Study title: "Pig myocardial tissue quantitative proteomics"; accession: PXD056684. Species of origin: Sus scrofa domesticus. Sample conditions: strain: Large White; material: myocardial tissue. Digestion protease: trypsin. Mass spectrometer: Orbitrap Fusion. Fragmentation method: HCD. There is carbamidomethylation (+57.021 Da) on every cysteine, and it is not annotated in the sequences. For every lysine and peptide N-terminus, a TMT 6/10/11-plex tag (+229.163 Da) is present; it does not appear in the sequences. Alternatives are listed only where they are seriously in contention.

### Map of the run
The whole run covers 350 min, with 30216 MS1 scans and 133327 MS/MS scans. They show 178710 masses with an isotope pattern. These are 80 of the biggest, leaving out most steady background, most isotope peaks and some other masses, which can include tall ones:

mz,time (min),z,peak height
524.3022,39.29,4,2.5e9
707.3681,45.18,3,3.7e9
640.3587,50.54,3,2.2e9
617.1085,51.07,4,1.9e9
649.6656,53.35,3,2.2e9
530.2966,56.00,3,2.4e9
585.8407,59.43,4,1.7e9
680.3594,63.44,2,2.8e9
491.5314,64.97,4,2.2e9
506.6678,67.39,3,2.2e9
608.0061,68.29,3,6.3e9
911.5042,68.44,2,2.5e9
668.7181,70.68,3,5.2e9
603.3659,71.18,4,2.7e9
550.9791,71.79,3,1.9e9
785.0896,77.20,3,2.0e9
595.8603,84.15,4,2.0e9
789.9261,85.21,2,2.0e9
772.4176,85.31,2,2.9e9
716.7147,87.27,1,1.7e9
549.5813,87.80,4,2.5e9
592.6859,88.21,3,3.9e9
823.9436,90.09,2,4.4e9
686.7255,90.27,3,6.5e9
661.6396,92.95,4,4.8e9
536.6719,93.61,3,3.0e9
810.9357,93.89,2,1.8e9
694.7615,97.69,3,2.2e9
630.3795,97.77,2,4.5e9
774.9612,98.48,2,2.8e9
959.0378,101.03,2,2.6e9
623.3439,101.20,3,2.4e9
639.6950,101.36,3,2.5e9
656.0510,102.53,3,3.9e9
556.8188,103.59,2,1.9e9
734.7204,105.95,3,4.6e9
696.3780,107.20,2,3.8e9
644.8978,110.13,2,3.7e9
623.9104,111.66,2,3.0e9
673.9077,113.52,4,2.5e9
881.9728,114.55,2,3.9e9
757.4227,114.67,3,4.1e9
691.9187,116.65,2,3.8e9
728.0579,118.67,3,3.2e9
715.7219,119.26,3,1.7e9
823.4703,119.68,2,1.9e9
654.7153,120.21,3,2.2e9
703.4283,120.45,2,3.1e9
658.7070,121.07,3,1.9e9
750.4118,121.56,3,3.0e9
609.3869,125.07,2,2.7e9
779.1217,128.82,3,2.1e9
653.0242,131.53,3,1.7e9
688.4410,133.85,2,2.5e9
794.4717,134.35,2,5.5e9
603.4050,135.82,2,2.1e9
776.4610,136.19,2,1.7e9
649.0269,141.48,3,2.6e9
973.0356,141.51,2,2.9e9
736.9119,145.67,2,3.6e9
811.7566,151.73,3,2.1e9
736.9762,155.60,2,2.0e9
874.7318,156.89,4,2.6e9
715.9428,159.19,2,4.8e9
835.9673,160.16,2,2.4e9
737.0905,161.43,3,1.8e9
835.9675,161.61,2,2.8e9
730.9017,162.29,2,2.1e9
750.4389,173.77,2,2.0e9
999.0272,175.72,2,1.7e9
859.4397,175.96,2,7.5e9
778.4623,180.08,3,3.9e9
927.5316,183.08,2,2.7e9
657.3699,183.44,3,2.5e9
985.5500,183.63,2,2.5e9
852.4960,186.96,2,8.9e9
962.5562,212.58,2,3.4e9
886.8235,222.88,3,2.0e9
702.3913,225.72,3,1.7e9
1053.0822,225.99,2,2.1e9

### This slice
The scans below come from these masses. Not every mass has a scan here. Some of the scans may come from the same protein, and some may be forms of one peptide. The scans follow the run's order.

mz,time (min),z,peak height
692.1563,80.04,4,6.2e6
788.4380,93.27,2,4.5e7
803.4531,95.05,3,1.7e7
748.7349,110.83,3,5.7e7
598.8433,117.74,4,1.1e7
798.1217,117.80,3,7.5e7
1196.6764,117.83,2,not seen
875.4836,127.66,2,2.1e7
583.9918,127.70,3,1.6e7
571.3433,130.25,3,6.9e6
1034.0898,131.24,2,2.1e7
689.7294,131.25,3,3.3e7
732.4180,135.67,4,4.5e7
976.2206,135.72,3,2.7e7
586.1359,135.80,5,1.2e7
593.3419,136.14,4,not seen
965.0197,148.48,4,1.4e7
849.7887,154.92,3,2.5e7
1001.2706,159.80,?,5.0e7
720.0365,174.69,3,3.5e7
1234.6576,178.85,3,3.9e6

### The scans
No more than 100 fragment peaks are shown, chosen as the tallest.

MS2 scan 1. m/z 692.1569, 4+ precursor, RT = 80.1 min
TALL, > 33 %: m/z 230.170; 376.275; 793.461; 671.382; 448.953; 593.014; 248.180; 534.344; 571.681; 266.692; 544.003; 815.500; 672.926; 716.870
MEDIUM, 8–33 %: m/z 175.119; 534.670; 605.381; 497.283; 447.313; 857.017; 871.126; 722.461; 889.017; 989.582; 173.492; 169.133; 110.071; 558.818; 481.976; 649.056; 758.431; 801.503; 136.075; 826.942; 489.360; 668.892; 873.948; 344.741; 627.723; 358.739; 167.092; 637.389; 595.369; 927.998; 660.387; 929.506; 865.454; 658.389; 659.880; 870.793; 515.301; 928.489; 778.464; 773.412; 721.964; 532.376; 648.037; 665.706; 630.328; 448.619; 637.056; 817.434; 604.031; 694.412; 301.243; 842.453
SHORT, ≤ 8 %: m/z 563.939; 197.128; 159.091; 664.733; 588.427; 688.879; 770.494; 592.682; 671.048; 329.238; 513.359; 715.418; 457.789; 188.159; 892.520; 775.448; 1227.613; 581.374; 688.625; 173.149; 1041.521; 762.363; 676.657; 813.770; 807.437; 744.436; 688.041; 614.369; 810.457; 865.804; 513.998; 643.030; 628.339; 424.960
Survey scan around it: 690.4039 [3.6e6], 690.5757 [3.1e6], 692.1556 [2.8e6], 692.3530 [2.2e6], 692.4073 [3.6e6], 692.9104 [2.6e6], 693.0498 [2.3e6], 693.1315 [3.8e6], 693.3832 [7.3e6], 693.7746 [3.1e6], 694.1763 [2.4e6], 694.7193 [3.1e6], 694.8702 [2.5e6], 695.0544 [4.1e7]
Ions assigned: imm(W) 159.091 | cleaved tag 230.170 | b(2)^2 358.739 | y(1) 376.275 | y(2) 447.313 | b(6)^3 448.953 | b(7)^3 481.976 | y(3) 534.344 | b(8)^3 544.003 | b(9)^3 593.014 | y(4) 605.381 | b(11)^3 658.389 | b(6)^2 672.926 | b(7)^2 722.461 | y(6)-H2O 775.448 | y(6) 793.461 | b(8)^2 815.500 | b(9)^2 889.017 | y(8) 989.582
Putative peptide: KEVGKDVWM[Oxidation]PVTSASAK
Confidence in the match: firm
From: Titin (A0A8D1CN76)

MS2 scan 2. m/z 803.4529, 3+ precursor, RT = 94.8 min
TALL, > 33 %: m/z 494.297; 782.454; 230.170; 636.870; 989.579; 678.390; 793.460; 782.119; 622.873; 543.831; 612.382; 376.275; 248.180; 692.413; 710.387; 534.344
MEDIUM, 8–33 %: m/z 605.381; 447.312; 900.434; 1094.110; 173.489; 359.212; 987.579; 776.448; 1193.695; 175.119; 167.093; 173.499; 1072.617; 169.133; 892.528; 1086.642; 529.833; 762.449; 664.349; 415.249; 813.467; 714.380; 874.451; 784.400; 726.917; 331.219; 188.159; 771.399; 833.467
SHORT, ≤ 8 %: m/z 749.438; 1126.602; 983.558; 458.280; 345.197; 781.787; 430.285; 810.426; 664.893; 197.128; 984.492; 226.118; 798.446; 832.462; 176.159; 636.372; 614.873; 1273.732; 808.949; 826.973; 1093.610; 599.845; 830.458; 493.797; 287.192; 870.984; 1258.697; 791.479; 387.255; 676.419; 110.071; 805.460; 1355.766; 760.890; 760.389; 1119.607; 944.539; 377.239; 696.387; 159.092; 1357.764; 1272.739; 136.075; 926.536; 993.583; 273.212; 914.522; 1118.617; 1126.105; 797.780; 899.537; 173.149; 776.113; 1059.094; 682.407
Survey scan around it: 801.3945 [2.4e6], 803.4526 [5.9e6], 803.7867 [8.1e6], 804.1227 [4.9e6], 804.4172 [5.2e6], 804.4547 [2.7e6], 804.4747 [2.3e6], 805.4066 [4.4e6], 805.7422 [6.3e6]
Compared with scan 1, the neutral mass is about 357.26 Da lighter. Shared peaks include scan 1's y(1), y(2), y(3), y(4), y(6) and y(8). Shifted by that mass, divided by the ion's charge: that scan's b(6)^2 to 494.297 (b(5)^2 here), b(7)^2 to 543.831 (b(6)^2 here), b(8)^2 to 636.870 (b(7)^2 here), b(9)^2 to 710.387 (b(8)^2 here).
Ions assigned: imm(W) 159.092 | int(PV-CO) 169.133 | int(PV) 197.128 | cleaved tag 230.170 | a(1) 331.219 | b(1) 359.212 | y(1) 376.275 | a(2) 430.285 | y(2) 447.312 | b(2) 458.280 | b(5)^2 494.297 | y(3) 534.344 | b(6)^2 543.831 | y(4) 605.381 | b(7)^2 636.870 | y(5) 692.413 | b(8)^2 710.387 | y(12)-NH3^2 760.389 | y(12)-NH3^2 13C 760.890 | p-CH4SO^3 782.119 | p-CH4SO^3 13C 782.454 | y(6) 793.460 | p-NH3^3 797.780 | y(7) 892.528 | b(5) 987.579 | y(8) 989.579 | y(9)-CH4SO 1072.617 | y(10)-CH4SO 1258.697 | b(7) 1272.739 | b(7) 13C 1273.732 | b(8)-CH4SO 1355.766 | y(11)-CH4SO 1357.764
Putative peptide: EVGKDVWM[Oxidation]PVTSASAK
Confidence in the match: firm
From: Titin (A0A8D1CN76)

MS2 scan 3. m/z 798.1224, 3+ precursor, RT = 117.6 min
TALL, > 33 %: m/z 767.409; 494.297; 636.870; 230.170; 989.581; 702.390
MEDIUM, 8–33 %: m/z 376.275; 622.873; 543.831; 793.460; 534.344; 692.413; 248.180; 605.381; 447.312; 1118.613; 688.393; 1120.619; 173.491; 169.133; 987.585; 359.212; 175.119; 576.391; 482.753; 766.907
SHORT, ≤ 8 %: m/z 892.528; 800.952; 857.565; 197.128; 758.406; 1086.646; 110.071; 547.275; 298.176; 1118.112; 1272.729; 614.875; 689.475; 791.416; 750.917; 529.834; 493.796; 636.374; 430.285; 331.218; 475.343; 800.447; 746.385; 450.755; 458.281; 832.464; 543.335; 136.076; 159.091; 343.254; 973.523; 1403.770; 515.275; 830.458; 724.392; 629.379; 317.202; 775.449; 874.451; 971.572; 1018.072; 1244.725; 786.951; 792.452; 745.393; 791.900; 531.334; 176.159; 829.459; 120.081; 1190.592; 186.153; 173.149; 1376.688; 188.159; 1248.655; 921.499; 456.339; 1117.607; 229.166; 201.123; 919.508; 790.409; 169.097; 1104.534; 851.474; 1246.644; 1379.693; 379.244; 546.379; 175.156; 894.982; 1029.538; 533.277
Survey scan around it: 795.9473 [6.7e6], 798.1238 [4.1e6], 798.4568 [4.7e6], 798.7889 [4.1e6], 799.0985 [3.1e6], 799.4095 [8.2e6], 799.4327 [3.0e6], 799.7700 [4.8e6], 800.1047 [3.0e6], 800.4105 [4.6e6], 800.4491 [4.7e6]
Compared with scan 2, this peptide measures about 15.99 Da lighter. Shared peaks include that scan's y(1), y(2), y(3), y(4), y(5), y(6), y(7) and y(8). Moved by the same mass, divided by the ion's charge: that scan's b(8)^2 to 702.390.
Ions assigned: imm(W) 159.091 | int(PV-CO) 169.133 | int(PV) 197.128 | int(VT) 201.123 | cleaved tag 230.170 | int(PVT) 298.176 | a(1) 331.218 | b(1) 359.212 | y(1) 376.275 | a(2) 430.285 | y(2) 447.312 | b(2) 458.281 | b(5)^2 494.297 | y(3) 534.344 | b(6)^2 543.831 | y(4) 605.381 | int(VGKD) 629.379 | b(7)^2 636.870 | y(5) 692.413 | b(8)^2 702.390 | b(9)^2 750.917 | y(6)-H2O 775.449 | p-NH3^3 792.452 | y(6) 793.460 | b(10)^2 800.447 | b(10)^2 13C 800.952 | y(7) 892.528 | b(13)-NH3^2 921.499 | y(8)-H2O 971.572 | b(14)^2 973.523 | b(5) 987.585 | y(8) 989.581 | b(6) 1086.646 | y(9) 1120.619 | b(7) 1272.729 | b(8) 1403.770
Putative peptide: EVGKDVWMPVTSASAK
Confidence in the match: firm
From: Titin (A0A8D1CN76)

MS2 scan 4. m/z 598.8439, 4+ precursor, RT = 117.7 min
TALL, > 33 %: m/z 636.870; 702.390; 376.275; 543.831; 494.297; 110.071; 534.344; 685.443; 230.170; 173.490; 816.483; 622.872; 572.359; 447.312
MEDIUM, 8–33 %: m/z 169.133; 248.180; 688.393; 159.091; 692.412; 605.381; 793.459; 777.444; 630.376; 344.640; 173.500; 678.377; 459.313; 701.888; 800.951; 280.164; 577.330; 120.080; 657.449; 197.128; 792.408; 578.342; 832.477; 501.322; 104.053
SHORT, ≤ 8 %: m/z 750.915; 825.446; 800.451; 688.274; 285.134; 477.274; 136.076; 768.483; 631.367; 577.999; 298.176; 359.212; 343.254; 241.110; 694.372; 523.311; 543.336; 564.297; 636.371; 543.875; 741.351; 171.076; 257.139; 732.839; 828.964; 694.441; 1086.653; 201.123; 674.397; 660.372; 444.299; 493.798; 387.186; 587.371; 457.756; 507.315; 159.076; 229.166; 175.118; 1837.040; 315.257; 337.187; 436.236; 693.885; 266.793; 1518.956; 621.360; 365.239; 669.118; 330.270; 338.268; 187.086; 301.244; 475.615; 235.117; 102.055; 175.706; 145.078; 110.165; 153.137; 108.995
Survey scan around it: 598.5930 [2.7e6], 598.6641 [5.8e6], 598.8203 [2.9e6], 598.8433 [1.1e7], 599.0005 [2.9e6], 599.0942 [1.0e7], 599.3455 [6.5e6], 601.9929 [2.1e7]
The same neutral mass as scan 3, at another charge and at about the same time. Recurring here: scan 3's b(9)^2, b(10)^2, y(1), y(2), y(3), y(4), y(5) and y(6).
Ions assigned: imm(E) 102.055 | imm(M) 104.053 | int(SA) 159.076 | imm(W) 159.091 | int(PV-CO) 169.133 | int(PV) 197.128 | int(VT) 201.123 | cleaved tag 230.170 | int(PVT-H2O) 280.164 | int(PVT) 298.176 | b(1) 359.212 | y(1) 376.275 | y(2) 447.312 | b(5)^2 494.297 | y(3) 534.344 | b(6)^2 543.831 | int(KDV) 572.359 | y(4)-H2O 587.371 | y(4) 605.381 | b(7)^2 636.870 | y(5)-H2O 674.397 | y(5) 692.412 | b(8)^2 702.390 | b(9)^2 750.915 | y(6) 793.459 | b(10)^2 800.451 | b(10)^2 13C 800.951 | b(6) 1086.653
Putative peptide: EVGKDVWMPVTSASAK
Confidence in the match: firm
From: Titin (A0A8D1CN76)

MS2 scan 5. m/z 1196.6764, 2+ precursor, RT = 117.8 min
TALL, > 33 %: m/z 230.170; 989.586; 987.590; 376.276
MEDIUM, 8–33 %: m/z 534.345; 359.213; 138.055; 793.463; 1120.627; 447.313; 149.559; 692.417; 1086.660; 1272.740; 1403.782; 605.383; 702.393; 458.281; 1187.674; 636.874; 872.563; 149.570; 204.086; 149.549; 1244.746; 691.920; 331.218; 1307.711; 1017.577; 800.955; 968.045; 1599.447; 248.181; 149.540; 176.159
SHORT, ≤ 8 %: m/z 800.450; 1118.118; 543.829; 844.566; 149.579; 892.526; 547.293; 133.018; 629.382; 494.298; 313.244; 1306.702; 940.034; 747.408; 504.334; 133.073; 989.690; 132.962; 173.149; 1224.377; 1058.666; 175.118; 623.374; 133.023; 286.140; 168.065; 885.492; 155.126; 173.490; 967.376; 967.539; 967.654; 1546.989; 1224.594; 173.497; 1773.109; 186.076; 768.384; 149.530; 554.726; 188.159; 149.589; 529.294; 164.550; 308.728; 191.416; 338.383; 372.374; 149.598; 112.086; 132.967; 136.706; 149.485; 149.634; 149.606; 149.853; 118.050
Same neutral mass as scan 3, in a different charge state and at about the same time. Shared peaks include that scan's y(2), y(3), y(4), y(5), y(6), y(7), y(8) and y(9).
Ions assigned: cleaved tag 230.170 | a(1) 331.218 | b(1) 359.213 | y(1) 376.276 | y(2) 447.313 | b(2) 458.281 | y(3) 534.345 | y(4) 605.383 | int(VGKD) 629.382 | y(5) 692.417 | b(8)^2 702.393 | y(6) 793.463 | b(10)^2 800.450 | b(10)^2 13C 800.955 | a(4) 844.566 | b(4) 872.563 | b(12)-H2O^2 885.492 | y(7) 892.526 | y(14)^2 968.045 | b(5) 987.590 | y(8) 989.586 | y(15)^2 1017.577 | a(6) 1058.666 | b(6) 1086.660 | y(9) 1120.627 | p-H2O^2 1187.674 | a(7) 1244.746 | b(7) 1272.740 | y(10) 1306.702 | b(8) 1403.782
Putative peptide: EVGKDVWMPVTSASAK
Confidence in the match: firm
From: Titin (A0A8D1CN76)

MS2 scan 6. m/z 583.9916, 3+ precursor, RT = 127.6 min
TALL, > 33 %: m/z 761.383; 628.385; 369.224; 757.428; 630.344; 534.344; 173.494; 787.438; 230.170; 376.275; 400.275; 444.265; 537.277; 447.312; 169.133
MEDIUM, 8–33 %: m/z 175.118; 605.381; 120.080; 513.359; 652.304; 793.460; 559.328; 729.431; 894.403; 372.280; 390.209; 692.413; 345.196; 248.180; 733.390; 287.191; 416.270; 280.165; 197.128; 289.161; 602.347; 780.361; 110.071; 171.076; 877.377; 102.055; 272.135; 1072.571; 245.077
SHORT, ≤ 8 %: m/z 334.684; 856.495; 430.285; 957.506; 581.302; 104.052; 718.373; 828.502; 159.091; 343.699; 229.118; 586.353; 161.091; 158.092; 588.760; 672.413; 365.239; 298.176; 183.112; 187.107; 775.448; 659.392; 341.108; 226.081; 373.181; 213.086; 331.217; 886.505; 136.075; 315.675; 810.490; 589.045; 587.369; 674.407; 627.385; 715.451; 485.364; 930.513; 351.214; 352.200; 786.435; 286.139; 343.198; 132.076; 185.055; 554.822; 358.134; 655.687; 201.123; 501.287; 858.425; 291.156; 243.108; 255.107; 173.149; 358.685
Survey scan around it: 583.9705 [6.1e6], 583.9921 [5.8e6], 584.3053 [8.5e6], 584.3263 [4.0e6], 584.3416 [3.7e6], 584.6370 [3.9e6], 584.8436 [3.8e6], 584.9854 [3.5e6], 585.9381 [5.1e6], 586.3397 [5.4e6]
Relative to scan 5, the neutral mass is about 642.39 Da lighter. Recurring here: that scan's y(1), y(2), y(3), y(4), y(5) and y(6). Moved by the same mass: scan 5's b(5) to 345.196 (b(1) here), b(6) to 444.265 (b(2) here), b(7) to 630.344 (b(3) here), b(8) to 761.383 (b(4) here).
Ions assigned: imm(M) 104.052 | imm(W) 159.091 | cleaved tag 230.170 | int(PVT-H2O) 280.165 | int(PVT) 298.176 | b(1) 345.196 | y(1) 376.275 | a(2) 416.270 | y(2)-NH3 430.285 | b(2) 444.265 | y(2) 447.312 | y(3) 534.344 | y(4)-H2O 587.369 | a(3) 602.347 | y(4) 605.381 | b(3) 630.344 | y(5)-H2O 674.407 | y(5) 692.413 | a(4) 733.390 | b(4) 761.383 | y(6)-H2O 775.448 | y(6) 793.460 | b(6) 957.506
Putative peptide: DVWMPVTSASAK
Confidence in the match: firm
From: Titin (A0A8D1CN76)
Another precursor seems to contribute: GLIDEVNQDFTNR, 3+, precursor 583.97. Ions: y(1) 175.118 | y(2) 289.161 | y(3) 390.209 | b(2) 400.275 | b(3) 513.359 | y(4) 537.277 | b(4) 628.385 | y(5) 652.304 | b(5) 757.428 | y(6) 780.361 | b(6) 856.495 | y(7) 894.403

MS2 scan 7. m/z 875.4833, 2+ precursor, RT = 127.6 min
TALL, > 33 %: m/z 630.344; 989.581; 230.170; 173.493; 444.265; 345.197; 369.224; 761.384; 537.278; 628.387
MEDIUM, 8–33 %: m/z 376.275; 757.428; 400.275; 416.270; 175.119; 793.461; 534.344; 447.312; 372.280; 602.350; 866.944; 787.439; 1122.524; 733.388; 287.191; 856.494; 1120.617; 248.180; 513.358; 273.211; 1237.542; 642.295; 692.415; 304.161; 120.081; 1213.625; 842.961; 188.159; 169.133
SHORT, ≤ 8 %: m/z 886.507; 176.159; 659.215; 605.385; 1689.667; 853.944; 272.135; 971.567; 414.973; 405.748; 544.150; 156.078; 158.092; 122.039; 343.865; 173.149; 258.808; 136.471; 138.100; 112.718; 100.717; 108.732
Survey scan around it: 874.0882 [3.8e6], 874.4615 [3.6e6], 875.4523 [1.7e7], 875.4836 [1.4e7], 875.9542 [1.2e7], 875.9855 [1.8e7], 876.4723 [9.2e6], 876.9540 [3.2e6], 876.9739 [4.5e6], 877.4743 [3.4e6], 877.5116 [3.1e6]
Same neutral mass as scan 6, in a different charge state and at about the same time. Shared peaks include scan 6's b(3), b(4), y(1), y(2), y(3), y(4), y(5) and y(6).
Ions assigned: cleaved tag 230.170 | b(1) 345.197 | y(1) 376.275 | a(2) 416.270 | b(2) 444.265 | y(2) 447.312 | y(3) 534.344 | a(3) 602.350 | y(4) 605.385 | b(3) 630.344 | y(5) 692.415 | a(4) 733.388 | b(4) 761.384 | y(6) 793.461 | y(8)-H2O 971.567 | y(8) 989.581 | y(9) 1120.617
Putative peptide: DVWMPVTSASAK
Confidence in the match: firm
From: Titin (A0A8D1CN76)
Another precursor seems to contribute: GLIDEVNQDFTNR, 2+, precursor 875.45. Ions: y(1) 175.119 | b(2) 400.275 | b(3) 513.358 | y(4) 537.278 | b(4) 628.387 | b(5) 757.428 | b(6) 856.494 | b(9) 1213.625 | y(10) 1237.542

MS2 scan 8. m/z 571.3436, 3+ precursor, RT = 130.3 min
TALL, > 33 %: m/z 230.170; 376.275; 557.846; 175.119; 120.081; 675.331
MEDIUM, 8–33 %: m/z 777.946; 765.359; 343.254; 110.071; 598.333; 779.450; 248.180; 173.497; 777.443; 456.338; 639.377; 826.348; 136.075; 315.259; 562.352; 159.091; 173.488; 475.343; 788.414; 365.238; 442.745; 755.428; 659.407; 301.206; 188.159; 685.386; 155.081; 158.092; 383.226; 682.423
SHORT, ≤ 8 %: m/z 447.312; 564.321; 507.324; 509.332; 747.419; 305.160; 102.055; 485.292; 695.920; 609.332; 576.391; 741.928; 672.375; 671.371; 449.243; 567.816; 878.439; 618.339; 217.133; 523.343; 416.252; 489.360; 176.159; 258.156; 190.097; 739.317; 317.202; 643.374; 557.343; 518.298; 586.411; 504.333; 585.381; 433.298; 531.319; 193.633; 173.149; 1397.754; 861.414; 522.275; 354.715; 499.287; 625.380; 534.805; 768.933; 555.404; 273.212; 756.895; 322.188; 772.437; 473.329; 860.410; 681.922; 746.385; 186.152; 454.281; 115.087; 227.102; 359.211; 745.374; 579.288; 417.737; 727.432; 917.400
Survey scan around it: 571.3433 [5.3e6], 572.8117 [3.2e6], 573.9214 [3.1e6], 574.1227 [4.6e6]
Ions assigned: imm(E) 102.055 | imm(F) 120.081 | imm(Y) 136.075 | y(1)-NH3 158.092 | y(1) 175.119 | cleaved tag 230.170 | y(2)-NH3 305.160 | a(1) 315.259 | y(2) 322.188 | b(1) 343.254 | b(2) 456.338 | b(6)^2 557.846 | y(7)^2 564.321 | b(3) 585.381 | y(4) 598.333 | b(7)^2 639.377 | y(9)^2 685.386 | b(8)^2 695.920
Putative peptide: LLEGKDYIFR
Confidence in the match: firm
From: Titin (A0A8D1CN76)

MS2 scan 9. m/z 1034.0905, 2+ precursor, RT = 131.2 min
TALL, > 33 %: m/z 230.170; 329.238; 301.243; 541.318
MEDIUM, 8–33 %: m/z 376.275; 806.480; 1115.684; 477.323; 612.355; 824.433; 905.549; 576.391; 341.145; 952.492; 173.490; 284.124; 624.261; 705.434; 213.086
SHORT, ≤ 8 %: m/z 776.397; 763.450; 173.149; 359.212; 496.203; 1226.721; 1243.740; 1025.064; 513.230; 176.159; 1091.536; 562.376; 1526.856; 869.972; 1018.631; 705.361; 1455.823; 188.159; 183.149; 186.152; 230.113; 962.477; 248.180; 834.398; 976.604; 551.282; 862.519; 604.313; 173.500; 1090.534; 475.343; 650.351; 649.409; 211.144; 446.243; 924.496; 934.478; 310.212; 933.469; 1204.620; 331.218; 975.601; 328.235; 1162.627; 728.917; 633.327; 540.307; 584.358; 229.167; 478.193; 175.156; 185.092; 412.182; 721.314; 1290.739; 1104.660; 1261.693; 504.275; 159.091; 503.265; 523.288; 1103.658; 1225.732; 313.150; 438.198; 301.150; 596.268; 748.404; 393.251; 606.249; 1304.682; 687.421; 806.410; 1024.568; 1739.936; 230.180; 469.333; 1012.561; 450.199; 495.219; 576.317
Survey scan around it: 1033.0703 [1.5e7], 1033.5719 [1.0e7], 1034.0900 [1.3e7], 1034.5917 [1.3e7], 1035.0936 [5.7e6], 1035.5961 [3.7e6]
Ions assigned: int(PI-CO) 183.149 | int(PD-CO) 185.092 | int(PI) 211.144 | int(PD) 213.086 | cleaved tag 230.170 | int(PDA) 284.124 | a(1) 301.243 | int(PIV) 310.212 | b(1) 329.238 | int(PDQ) 341.145 | y(1) 376.275 | int(APDQ) 412.182 | int(PDQP) 438.198 | y(2) 477.323 | int(PDAPD) 496.203 | b(3) 541.318 | int(PDQPI) 551.282 | y(3) 576.391 | a(4) 584.358 | b(4) 612.355 | int(PDAPDQ) 624.261 | int(PDQPIV) 650.351 | y(4)-H2O 687.421 | y(4) 705.434 | y(5) 806.480 | b(6) 824.433 | y(14)^2 869.972 | y(6) 905.549 | a(7) 924.496 | b(7)-H2O 934.478 | b(7) 952.492 | y(7) 1018.631 | y(8) 1115.684 | b(9) 1162.627 | y(9)-H2O 1225.732 | y(9)-NH3 1226.721 | y(9) 1243.740 | b(10) 1261.693 | y(11) 1455.823 | y(12) 1526.856
Putative peptide: VPDAPDQPIVTEVTK
Confidence in the match: firm
From: Titin (A0A8D1CN76)
Another precursor seems to contribute: ESGTTAWQLVNSSVK, 2+, precursor 1033.07. Ions: b(2) 446.243 | y(2) 475.343 | b(3) 503.265 | y(3) 562.376 | b(4) 604.313 | y(4) 649.409 | b(5) 705.361 | y(5) 763.450 | b(6) 776.397 | y(6) 862.519 | b(7) 962.477 | y(7) 975.601 | b(8) 1090.534 | y(8) 1103.658

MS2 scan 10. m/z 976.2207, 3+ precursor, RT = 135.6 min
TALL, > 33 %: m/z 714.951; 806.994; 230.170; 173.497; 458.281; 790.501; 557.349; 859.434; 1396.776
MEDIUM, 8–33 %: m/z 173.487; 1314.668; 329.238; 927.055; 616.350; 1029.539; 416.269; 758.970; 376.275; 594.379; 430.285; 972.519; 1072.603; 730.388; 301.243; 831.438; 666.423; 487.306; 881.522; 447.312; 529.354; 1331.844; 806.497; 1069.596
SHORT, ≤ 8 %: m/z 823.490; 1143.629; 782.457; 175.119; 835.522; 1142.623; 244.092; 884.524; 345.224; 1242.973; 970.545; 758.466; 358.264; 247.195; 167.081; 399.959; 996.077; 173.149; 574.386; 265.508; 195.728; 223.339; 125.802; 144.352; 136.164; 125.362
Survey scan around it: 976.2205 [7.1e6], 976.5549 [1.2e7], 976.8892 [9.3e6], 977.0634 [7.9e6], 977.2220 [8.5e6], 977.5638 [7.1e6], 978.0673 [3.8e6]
Ions assigned: cleaved tag 230.170 | int(EN) 244.092 | a(1) 301.243 | b(1) 329.238 | y(1)-H2O 358.264 | y(1) 376.275 | b(2) 416.269 | y(2)-NH3 430.285 | y(2) 447.312 | b(3) 487.306 | y(6)^2 574.386 | y(3) 594.379 | b(4) 616.350 | y(8)^2 666.423 | y(9)^2 714.951 | b(5) 730.388 | y(10)^2 758.466 | y(5) 790.501 | y(11)^2 806.994 | int(PSPPSK) 823.490 | a(6) 831.438 | int(PPSKPV) 835.522 | b(6) 859.434 | p-NH3^3 970.545 | b(7) 972.519 | b(8) 1029.539 | b(9) 1142.623 | b(9) 13C 1143.629 | b(11) 1314.668 | y(8) 1331.844
Putative peptide: VSAENEIGIGDPSPPSKPVFAK
Confidence in the match: firm
From: Titin (A0A8D1CN76)

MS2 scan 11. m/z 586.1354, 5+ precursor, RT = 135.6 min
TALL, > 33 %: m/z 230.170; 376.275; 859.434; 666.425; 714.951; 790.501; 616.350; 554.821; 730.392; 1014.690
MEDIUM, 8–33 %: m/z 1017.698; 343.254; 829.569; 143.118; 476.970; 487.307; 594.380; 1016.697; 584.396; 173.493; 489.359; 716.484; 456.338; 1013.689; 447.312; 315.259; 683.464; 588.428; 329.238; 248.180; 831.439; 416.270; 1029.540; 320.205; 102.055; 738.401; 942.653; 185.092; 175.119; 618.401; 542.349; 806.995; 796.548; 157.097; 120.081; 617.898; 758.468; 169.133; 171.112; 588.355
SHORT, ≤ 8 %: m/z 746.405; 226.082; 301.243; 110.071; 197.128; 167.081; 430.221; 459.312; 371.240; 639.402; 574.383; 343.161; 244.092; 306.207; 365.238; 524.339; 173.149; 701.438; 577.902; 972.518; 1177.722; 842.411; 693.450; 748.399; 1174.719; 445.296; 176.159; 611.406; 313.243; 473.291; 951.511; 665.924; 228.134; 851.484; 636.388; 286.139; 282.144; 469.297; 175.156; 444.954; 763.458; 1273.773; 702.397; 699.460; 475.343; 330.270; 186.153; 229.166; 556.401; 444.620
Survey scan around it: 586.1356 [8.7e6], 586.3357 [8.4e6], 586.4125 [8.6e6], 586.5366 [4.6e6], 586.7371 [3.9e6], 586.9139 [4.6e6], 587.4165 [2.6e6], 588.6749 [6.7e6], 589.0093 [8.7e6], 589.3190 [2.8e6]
The same neutral mass as scan 10, at another charge and at about the same time. Shared peaks include that scan's y(2), y(3), y(5), y(6)^2, y(8)^2, y(9)^2, y(10)^2 and y(11)^2.
Ions assigned: imm(E) 102.055 | imm(F) 120.081 | int(GIG) 228.134 | cleaved tag 230.170 | int(PSP) 282.144 | int(IGD) 286.139 | a(1) 301.243 | b(1) 329.238 | int(GIGD) 343.161 | y(1) 376.275 | b(2) 416.270 | y(8)^3 444.620 | y(8)^3 13C 444.954 | y(2) 447.312 | a(3) 459.312 | b(3)-H2O 469.297 | y(9)^3 476.970 | b(3) 487.307 | int(PSK-H2O) 524.339 | int(PSK) 542.349 | y(6)^2 574.383 | a(4) 588.355 | y(3) 594.380 | b(4) 616.350 | y(7)^2 617.898 | y(7)^2 13C 618.401 | int(PPSK) 639.402 | y(8)^2 666.425 | y(4) 693.450 | a(5) 702.397 | y(9)^2 714.951 | b(5) 730.392 | y(10)^2 758.468 | y(5) 790.501 | y(11)^2 806.995 | a(6) 831.439 | b(6)-NH3 842.411 | b(6) 859.434 | b(7) 972.518 | b(8) 1029.540
Putative peptide: VSAENEIGIGDPSPPSKPVFAK
Confidence in the match: firm
From: Titin (A0A8D1CN76)

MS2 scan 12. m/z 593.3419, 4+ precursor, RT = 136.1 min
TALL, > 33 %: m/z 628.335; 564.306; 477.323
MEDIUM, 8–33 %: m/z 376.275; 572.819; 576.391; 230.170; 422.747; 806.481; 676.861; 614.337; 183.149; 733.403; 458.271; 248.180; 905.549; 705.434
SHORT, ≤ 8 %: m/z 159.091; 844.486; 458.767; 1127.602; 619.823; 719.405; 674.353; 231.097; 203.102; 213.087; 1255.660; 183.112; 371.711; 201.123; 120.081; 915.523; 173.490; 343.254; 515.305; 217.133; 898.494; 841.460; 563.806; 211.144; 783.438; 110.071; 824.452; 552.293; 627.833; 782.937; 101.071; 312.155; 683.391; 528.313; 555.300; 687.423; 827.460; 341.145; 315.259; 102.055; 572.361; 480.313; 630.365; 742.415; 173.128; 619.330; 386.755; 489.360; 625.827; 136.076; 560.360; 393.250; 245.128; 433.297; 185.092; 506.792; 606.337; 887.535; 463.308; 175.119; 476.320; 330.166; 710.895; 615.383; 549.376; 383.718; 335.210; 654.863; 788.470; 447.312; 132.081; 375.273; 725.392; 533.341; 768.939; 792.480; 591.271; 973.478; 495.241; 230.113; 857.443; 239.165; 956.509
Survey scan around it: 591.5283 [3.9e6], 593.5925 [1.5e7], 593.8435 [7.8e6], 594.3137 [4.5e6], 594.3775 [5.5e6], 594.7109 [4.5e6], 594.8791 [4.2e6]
Compared with scan 9, the neutral mass is about 303.17 Da heavier. Recurring here: that scan's y(1), y(2), y(3), y(4), y(5) and y(6). Moved by the same mass: that scan's b(3) to 844.486 (b(5) here), b(4) to 915.523 (b(6) here), b(6) to 1127.602 (b(8) here), b(7) to 1255.660 (b(9) here).
Ions assigned: imm(Q) 101.071 | imm(E) 102.055 | imm(F) 120.081 | int(VT-CO) 173.128 | int(VT-H2O) 183.112 | int(PI-CO) 183.149 | int(PD-CO) 185.092 | int(VT) 201.123 | int(TE-CO) 203.102 | int(PI) 211.144 | int(PD) 213.087 | cleaved tag 230.170 | int(TE) 231.097 | y(2)^2 239.165 | int(VPD) 312.155 | int(VTE) 330.166 | int(PDQ) 341.145 | y(1) 376.275 | b(5)^2 422.747 | y(2) 477.323 | b(7)^2 506.792 | b(2) 533.341 | b(8)-H2O^2 555.300 | b(8)^2 564.306 | y(3) 576.391 | b(3)-NH3 615.383 | b(9)-H2O^2 619.330 | b(9)-NH3^2 619.823 | b(9)^2 628.335 | b(10)^2 676.861 | y(4)-H2O 687.423 | y(4) 705.434 | y(11)-H2O^2 719.405 | b(11)^2 733.403 | b(12)^2 782.937 | b(12)^2 13C 783.438 | y(5)-H2O 788.470 | y(5) 806.481 | b(13)-H2O^2 824.452 | b(5)-NH3 827.460 | b(5) 844.486 | y(6)-H2O 887.535 | b(6)-NH3 898.494 | y(6) 905.549 | b(6) 915.523 | b(8) 1127.602 | b(9) 1255.660
Putative peptide: FRVPDAPDQPIVTEVTK
Confidence in the match: firm
From: Titin (A0A8D1CN76)

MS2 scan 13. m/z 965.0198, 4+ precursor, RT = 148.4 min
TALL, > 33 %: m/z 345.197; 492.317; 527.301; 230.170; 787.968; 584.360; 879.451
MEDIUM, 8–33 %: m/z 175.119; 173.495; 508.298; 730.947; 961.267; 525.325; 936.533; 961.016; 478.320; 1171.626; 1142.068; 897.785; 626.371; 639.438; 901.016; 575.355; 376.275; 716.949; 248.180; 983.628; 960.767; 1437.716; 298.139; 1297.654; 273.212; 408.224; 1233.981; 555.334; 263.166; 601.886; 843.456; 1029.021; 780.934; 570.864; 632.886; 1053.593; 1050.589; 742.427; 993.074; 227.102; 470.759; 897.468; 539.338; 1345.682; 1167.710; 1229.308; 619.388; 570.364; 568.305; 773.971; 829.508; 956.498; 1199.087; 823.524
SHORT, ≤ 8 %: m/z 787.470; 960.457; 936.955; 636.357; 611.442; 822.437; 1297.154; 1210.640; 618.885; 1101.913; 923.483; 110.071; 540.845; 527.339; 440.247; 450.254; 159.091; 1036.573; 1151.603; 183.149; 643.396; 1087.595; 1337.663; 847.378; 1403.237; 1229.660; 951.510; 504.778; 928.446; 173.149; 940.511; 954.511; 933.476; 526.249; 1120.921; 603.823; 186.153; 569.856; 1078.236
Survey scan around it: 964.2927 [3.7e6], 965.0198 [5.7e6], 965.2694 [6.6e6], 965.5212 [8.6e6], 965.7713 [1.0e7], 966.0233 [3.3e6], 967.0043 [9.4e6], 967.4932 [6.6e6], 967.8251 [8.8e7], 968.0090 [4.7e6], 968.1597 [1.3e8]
Ions assigned: imm(W) 159.091 | y(1) 175.119 | int(PE) 227.102 | cleaved tag 230.170 | y(4)^2 263.166 | int(PEA) 298.139 | b(1) 345.197 | int(PPVN) 408.224 | y(7)^2 470.759 | b(5)^2 492.317 | y(4)-NH3 508.298 | y(4) 525.325 | int(PEAID) 526.249 | y(8)^2 527.301 | a(3) 527.339 | b(6)^2 540.845 | b(3) 555.334 | b(7)-H2O^2 575.355 | b(7)^2 584.360 | b(4) 626.371 | b(8)^2 632.886 | y(5)-NH3 636.357 | int(PIAK) 639.438 | b(10)^2 730.947 | b(11)^2 787.968 | y(6)-NH3 822.437 | int(PIAKPS) 823.524 | y(15)^2 879.451 | b(13)^2 901.016 | y(7)-NH3 923.483 | y(16)-NH3^2 928.446 | b(14)^2 936.533 | y(16)^2 936.955 | y(7) 940.511 | p-NH3^4 960.767 | p-NH3^4 13C 961.016 | p-NH3^4 13C2 961.267 | b(5) 983.628 | b(15)^2 993.074 | y(18)^2 1029.021 | y(8)-NH3 1036.573 | b(16)^2 1050.589 | y(8) 1053.593 | y(20)^2 1142.068 | y(9)-NH3 1151.603 | b(7) 1167.710 | y(30)^3 1171.626 | y(21)^2 1199.087 | y(23)^2 1297.154 | y(23)^2 13C 1297.654 | y(24)^2 1345.682 | y(26)^2 1437.716
Putative peptide: DPIAKPSPPVNPEAIDTTSNSVDLTWQPPRR
Confidence in the match: firm
From: Titin (A0A8D1CN76)

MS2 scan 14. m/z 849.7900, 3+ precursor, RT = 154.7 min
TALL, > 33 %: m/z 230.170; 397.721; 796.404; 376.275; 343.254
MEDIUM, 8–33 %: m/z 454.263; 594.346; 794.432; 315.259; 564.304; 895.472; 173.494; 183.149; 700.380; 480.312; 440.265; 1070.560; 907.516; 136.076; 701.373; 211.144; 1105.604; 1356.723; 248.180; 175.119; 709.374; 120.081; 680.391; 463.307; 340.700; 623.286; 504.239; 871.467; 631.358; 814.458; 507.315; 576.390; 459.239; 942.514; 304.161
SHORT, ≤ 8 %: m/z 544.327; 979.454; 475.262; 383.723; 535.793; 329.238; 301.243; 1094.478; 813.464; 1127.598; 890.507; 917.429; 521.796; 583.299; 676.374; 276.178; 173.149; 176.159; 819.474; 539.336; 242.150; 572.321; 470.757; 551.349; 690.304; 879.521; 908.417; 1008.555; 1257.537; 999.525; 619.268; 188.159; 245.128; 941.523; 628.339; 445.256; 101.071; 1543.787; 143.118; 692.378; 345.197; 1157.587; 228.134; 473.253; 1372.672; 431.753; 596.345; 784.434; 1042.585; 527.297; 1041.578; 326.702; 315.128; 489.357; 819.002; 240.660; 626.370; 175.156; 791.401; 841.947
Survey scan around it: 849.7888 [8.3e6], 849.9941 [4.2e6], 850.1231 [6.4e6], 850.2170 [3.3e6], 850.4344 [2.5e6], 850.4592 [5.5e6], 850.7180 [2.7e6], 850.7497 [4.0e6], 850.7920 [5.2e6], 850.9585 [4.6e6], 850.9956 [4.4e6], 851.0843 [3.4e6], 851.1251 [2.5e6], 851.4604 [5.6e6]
Ions assigned: imm(Y) 136.076 | int(PL-CO) 183.149 | int(PL) 211.144 | int(NL) 228.134 | cleaved tag 230.170 | b(2)^2 240.660 | b(3)^2 276.178 | int(AEN) 315.128 | a(1) 315.259 | b(4)^2 340.700 | b(1) 343.254 | y(1) 376.275 | b(5)^2 397.721 | b(6)-H2O^2 445.256 | b(6)^2 454.263 | b(2) 480.312 | y(2) 507.315 | b(7)^2 535.793 | b(3) 551.349 | b(8)^2 564.304 | y(3) 594.346 | b(4) 680.391 | y(4) 709.374 | b(5) 794.432 | y(5) 796.404 | a(6) 879.521 | y(6) 895.472 | b(6) 907.516 | y(7) 1008.555 | y(8) 1105.604 | b(8) 1127.598
Putative peptide: IHAENLYGISDPLVSDSMK
Confidence in the match: firm
From: Titin (A0A8D1CN76)
Another precursor seems to contribute: IPFLQSGTSYK, 2+, precursor 849.99. Ions: y(2) 539.336 | y(3) 626.370 | y(5) 784.434 | y(6) 871.467 | y(7) 999.525 | y(10) 1356.723

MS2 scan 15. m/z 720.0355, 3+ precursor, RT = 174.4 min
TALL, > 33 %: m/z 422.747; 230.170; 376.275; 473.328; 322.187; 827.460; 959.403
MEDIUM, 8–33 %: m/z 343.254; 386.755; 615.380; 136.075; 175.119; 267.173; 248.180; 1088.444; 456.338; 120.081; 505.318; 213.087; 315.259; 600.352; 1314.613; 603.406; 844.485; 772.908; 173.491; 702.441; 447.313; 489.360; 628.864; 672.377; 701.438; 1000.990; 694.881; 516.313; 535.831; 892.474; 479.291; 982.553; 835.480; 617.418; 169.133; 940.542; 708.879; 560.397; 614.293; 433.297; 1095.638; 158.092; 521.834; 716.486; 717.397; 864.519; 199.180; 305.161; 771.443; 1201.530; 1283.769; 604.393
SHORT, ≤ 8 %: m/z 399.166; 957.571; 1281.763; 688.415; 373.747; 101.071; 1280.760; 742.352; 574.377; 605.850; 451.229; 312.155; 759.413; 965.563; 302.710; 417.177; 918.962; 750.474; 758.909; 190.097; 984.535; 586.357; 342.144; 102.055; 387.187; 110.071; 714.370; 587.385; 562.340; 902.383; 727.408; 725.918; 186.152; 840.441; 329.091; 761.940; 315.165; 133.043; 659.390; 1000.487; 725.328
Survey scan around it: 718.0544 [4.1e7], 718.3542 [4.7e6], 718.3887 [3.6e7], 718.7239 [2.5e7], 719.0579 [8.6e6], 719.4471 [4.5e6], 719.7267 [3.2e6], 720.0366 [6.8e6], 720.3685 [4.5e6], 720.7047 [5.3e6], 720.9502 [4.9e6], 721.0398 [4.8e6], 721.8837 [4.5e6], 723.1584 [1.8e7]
Ions assigned: imm(Q) 101.071 | imm(E) 102.055 | imm(F) 120.081 | imm(C(cam)) 133.043 | imm(Y) 136.075 | y(1)-NH3 158.092 | y(1) 175.119 | int(PD) 213.087 | cleaved tag 230.170 | b(2)^2 267.173 | y(2)-NH3 305.161 | int(VPD) 312.155 | y(2) 322.187 | b(5)^2 422.747 | y(3) 451.229 | b(6)^2 479.291 | b(2)-NH3 516.313 | b(7)^2 535.831 | b(8)^2 600.352 | y(4) 614.293 | b(3)-NH3 615.380 | b(9)^2 628.864 | b(10)^2 708.879 | y(5)-NH3 725.328 | y(5) 742.352 | b(11)^2 772.908 | b(5)-NH3 827.460 | b(5) 844.485 | y(6) 902.383 | b(13)^2 918.962 | b(6)-NH3 940.542 | b(6) 957.571 | y(7) 959.403 | y(8) 1088.444 | y(9) 1201.530 | y(10) 1314.613
Putative peptide: FRVPDLLEGCQYEFR
Confidence in the match: firm
From: Titin (A0A8D1CN76)

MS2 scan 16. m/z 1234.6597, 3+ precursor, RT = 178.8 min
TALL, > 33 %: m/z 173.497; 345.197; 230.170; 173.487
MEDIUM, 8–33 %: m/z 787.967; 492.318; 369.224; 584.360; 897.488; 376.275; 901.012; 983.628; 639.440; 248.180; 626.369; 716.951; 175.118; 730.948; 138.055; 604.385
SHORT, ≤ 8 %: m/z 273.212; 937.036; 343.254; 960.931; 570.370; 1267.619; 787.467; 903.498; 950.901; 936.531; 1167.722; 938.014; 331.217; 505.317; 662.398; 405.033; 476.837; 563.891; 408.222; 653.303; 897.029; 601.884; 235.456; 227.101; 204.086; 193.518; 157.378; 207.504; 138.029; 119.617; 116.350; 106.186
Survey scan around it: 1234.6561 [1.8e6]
Ions assigned: y(1) 175.118 | cleaved tag 230.170 | b(1) 345.197 | y(3) 369.224 | int(PPVN) 408.222 | b(5)^2 492.318 | b(7)^2 584.360 | b(4) 626.369 | int(PIAK) 639.440 | b(10)^2 730.948 | b(11)^2 787.967 | y(7) 897.488 | b(13)^2 901.012 | b(14)^2 936.531 | b(14)^2 13C 937.036 | b(5) 983.628 | b(7) 1167.722 | y(23)^2 1267.619
Putative peptide: DPIAKPSPPVNPEAIDTTSNSVDLTWQPPR selected as M+1
Confidence in the match: good
From: Titin (A0A8D1CN76)

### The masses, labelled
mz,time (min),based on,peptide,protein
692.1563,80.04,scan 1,KEVGKDVWM[Oxidation]PVTSASAK,Titin (A0A8D1CN76)
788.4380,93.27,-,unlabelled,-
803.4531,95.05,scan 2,EVGKDVWM[Oxidation]PVTSASAK,Titin (A0A8D1CN76)
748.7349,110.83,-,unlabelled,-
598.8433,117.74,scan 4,EVGKDVWMPVTSASAK,Titin (A0A8D1CN76)
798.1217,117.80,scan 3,EVGKDVWMPVTSASAK,Titin (A0A8D1CN76)
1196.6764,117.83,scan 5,EVGKDVWMPVTSASAK,Titin (A0A8D1CN76)
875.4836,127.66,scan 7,DVWMPVTSASAK,Titin (A0A8D1CN76)
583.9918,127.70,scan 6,DVWMPVTSASAK,Titin (A0A8D1CN76)
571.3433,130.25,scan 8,LLEGKDYIFR,Titin (A0A8D1CN76)
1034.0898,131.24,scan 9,VPDAPDQPIVTEVTK,Titin (A0A8D1CN76)
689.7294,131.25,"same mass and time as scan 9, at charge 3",VPDAPDQPIVTEVTK,Titin (A0A8D1CN76)
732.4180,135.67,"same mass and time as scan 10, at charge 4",VSAENEIGIGDPSPPSKPVFAK,Titin (A0A8D1CN76)
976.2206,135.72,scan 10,VSAENEIGIGDPSPPSKPVFAK,Titin (A0A8D1CN76)
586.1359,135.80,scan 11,VSAENEIGIGDPSPPSKPVFAK,Titin (A0A8D1CN76)
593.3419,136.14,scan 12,FRVPDAPDQPIVTEVTK,Titin (A0A8D1CN76)
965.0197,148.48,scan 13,DPIAKPSPPVNPEAIDTTSNSVDLTWQPPRR,Titin (A0A8D1CN76)
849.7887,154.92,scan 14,IHAENLYGISDPLVSDSMK,Titin (A0A8D1CN76)
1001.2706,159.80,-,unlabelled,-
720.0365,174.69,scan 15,FRVPDLLEGCQYEFR,Titin (A0A8D1CN76)
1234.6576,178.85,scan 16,DPIAKPSPPVNPEAIDTTSNSVDLTWQPPR selected as M+1,Titin (A0A8D1CN76)

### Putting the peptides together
- Scans 1, 2, 3, 4, 5, 6, 7, 8, 9, 10, 11, 12, 13, 14, 15 and 16: 11 peptides of Titin (A0A8D1CN76). These scans cover residues 10549-10565, 10573-10601, 10606-10622 and 10668-10735 of its 27023 residues.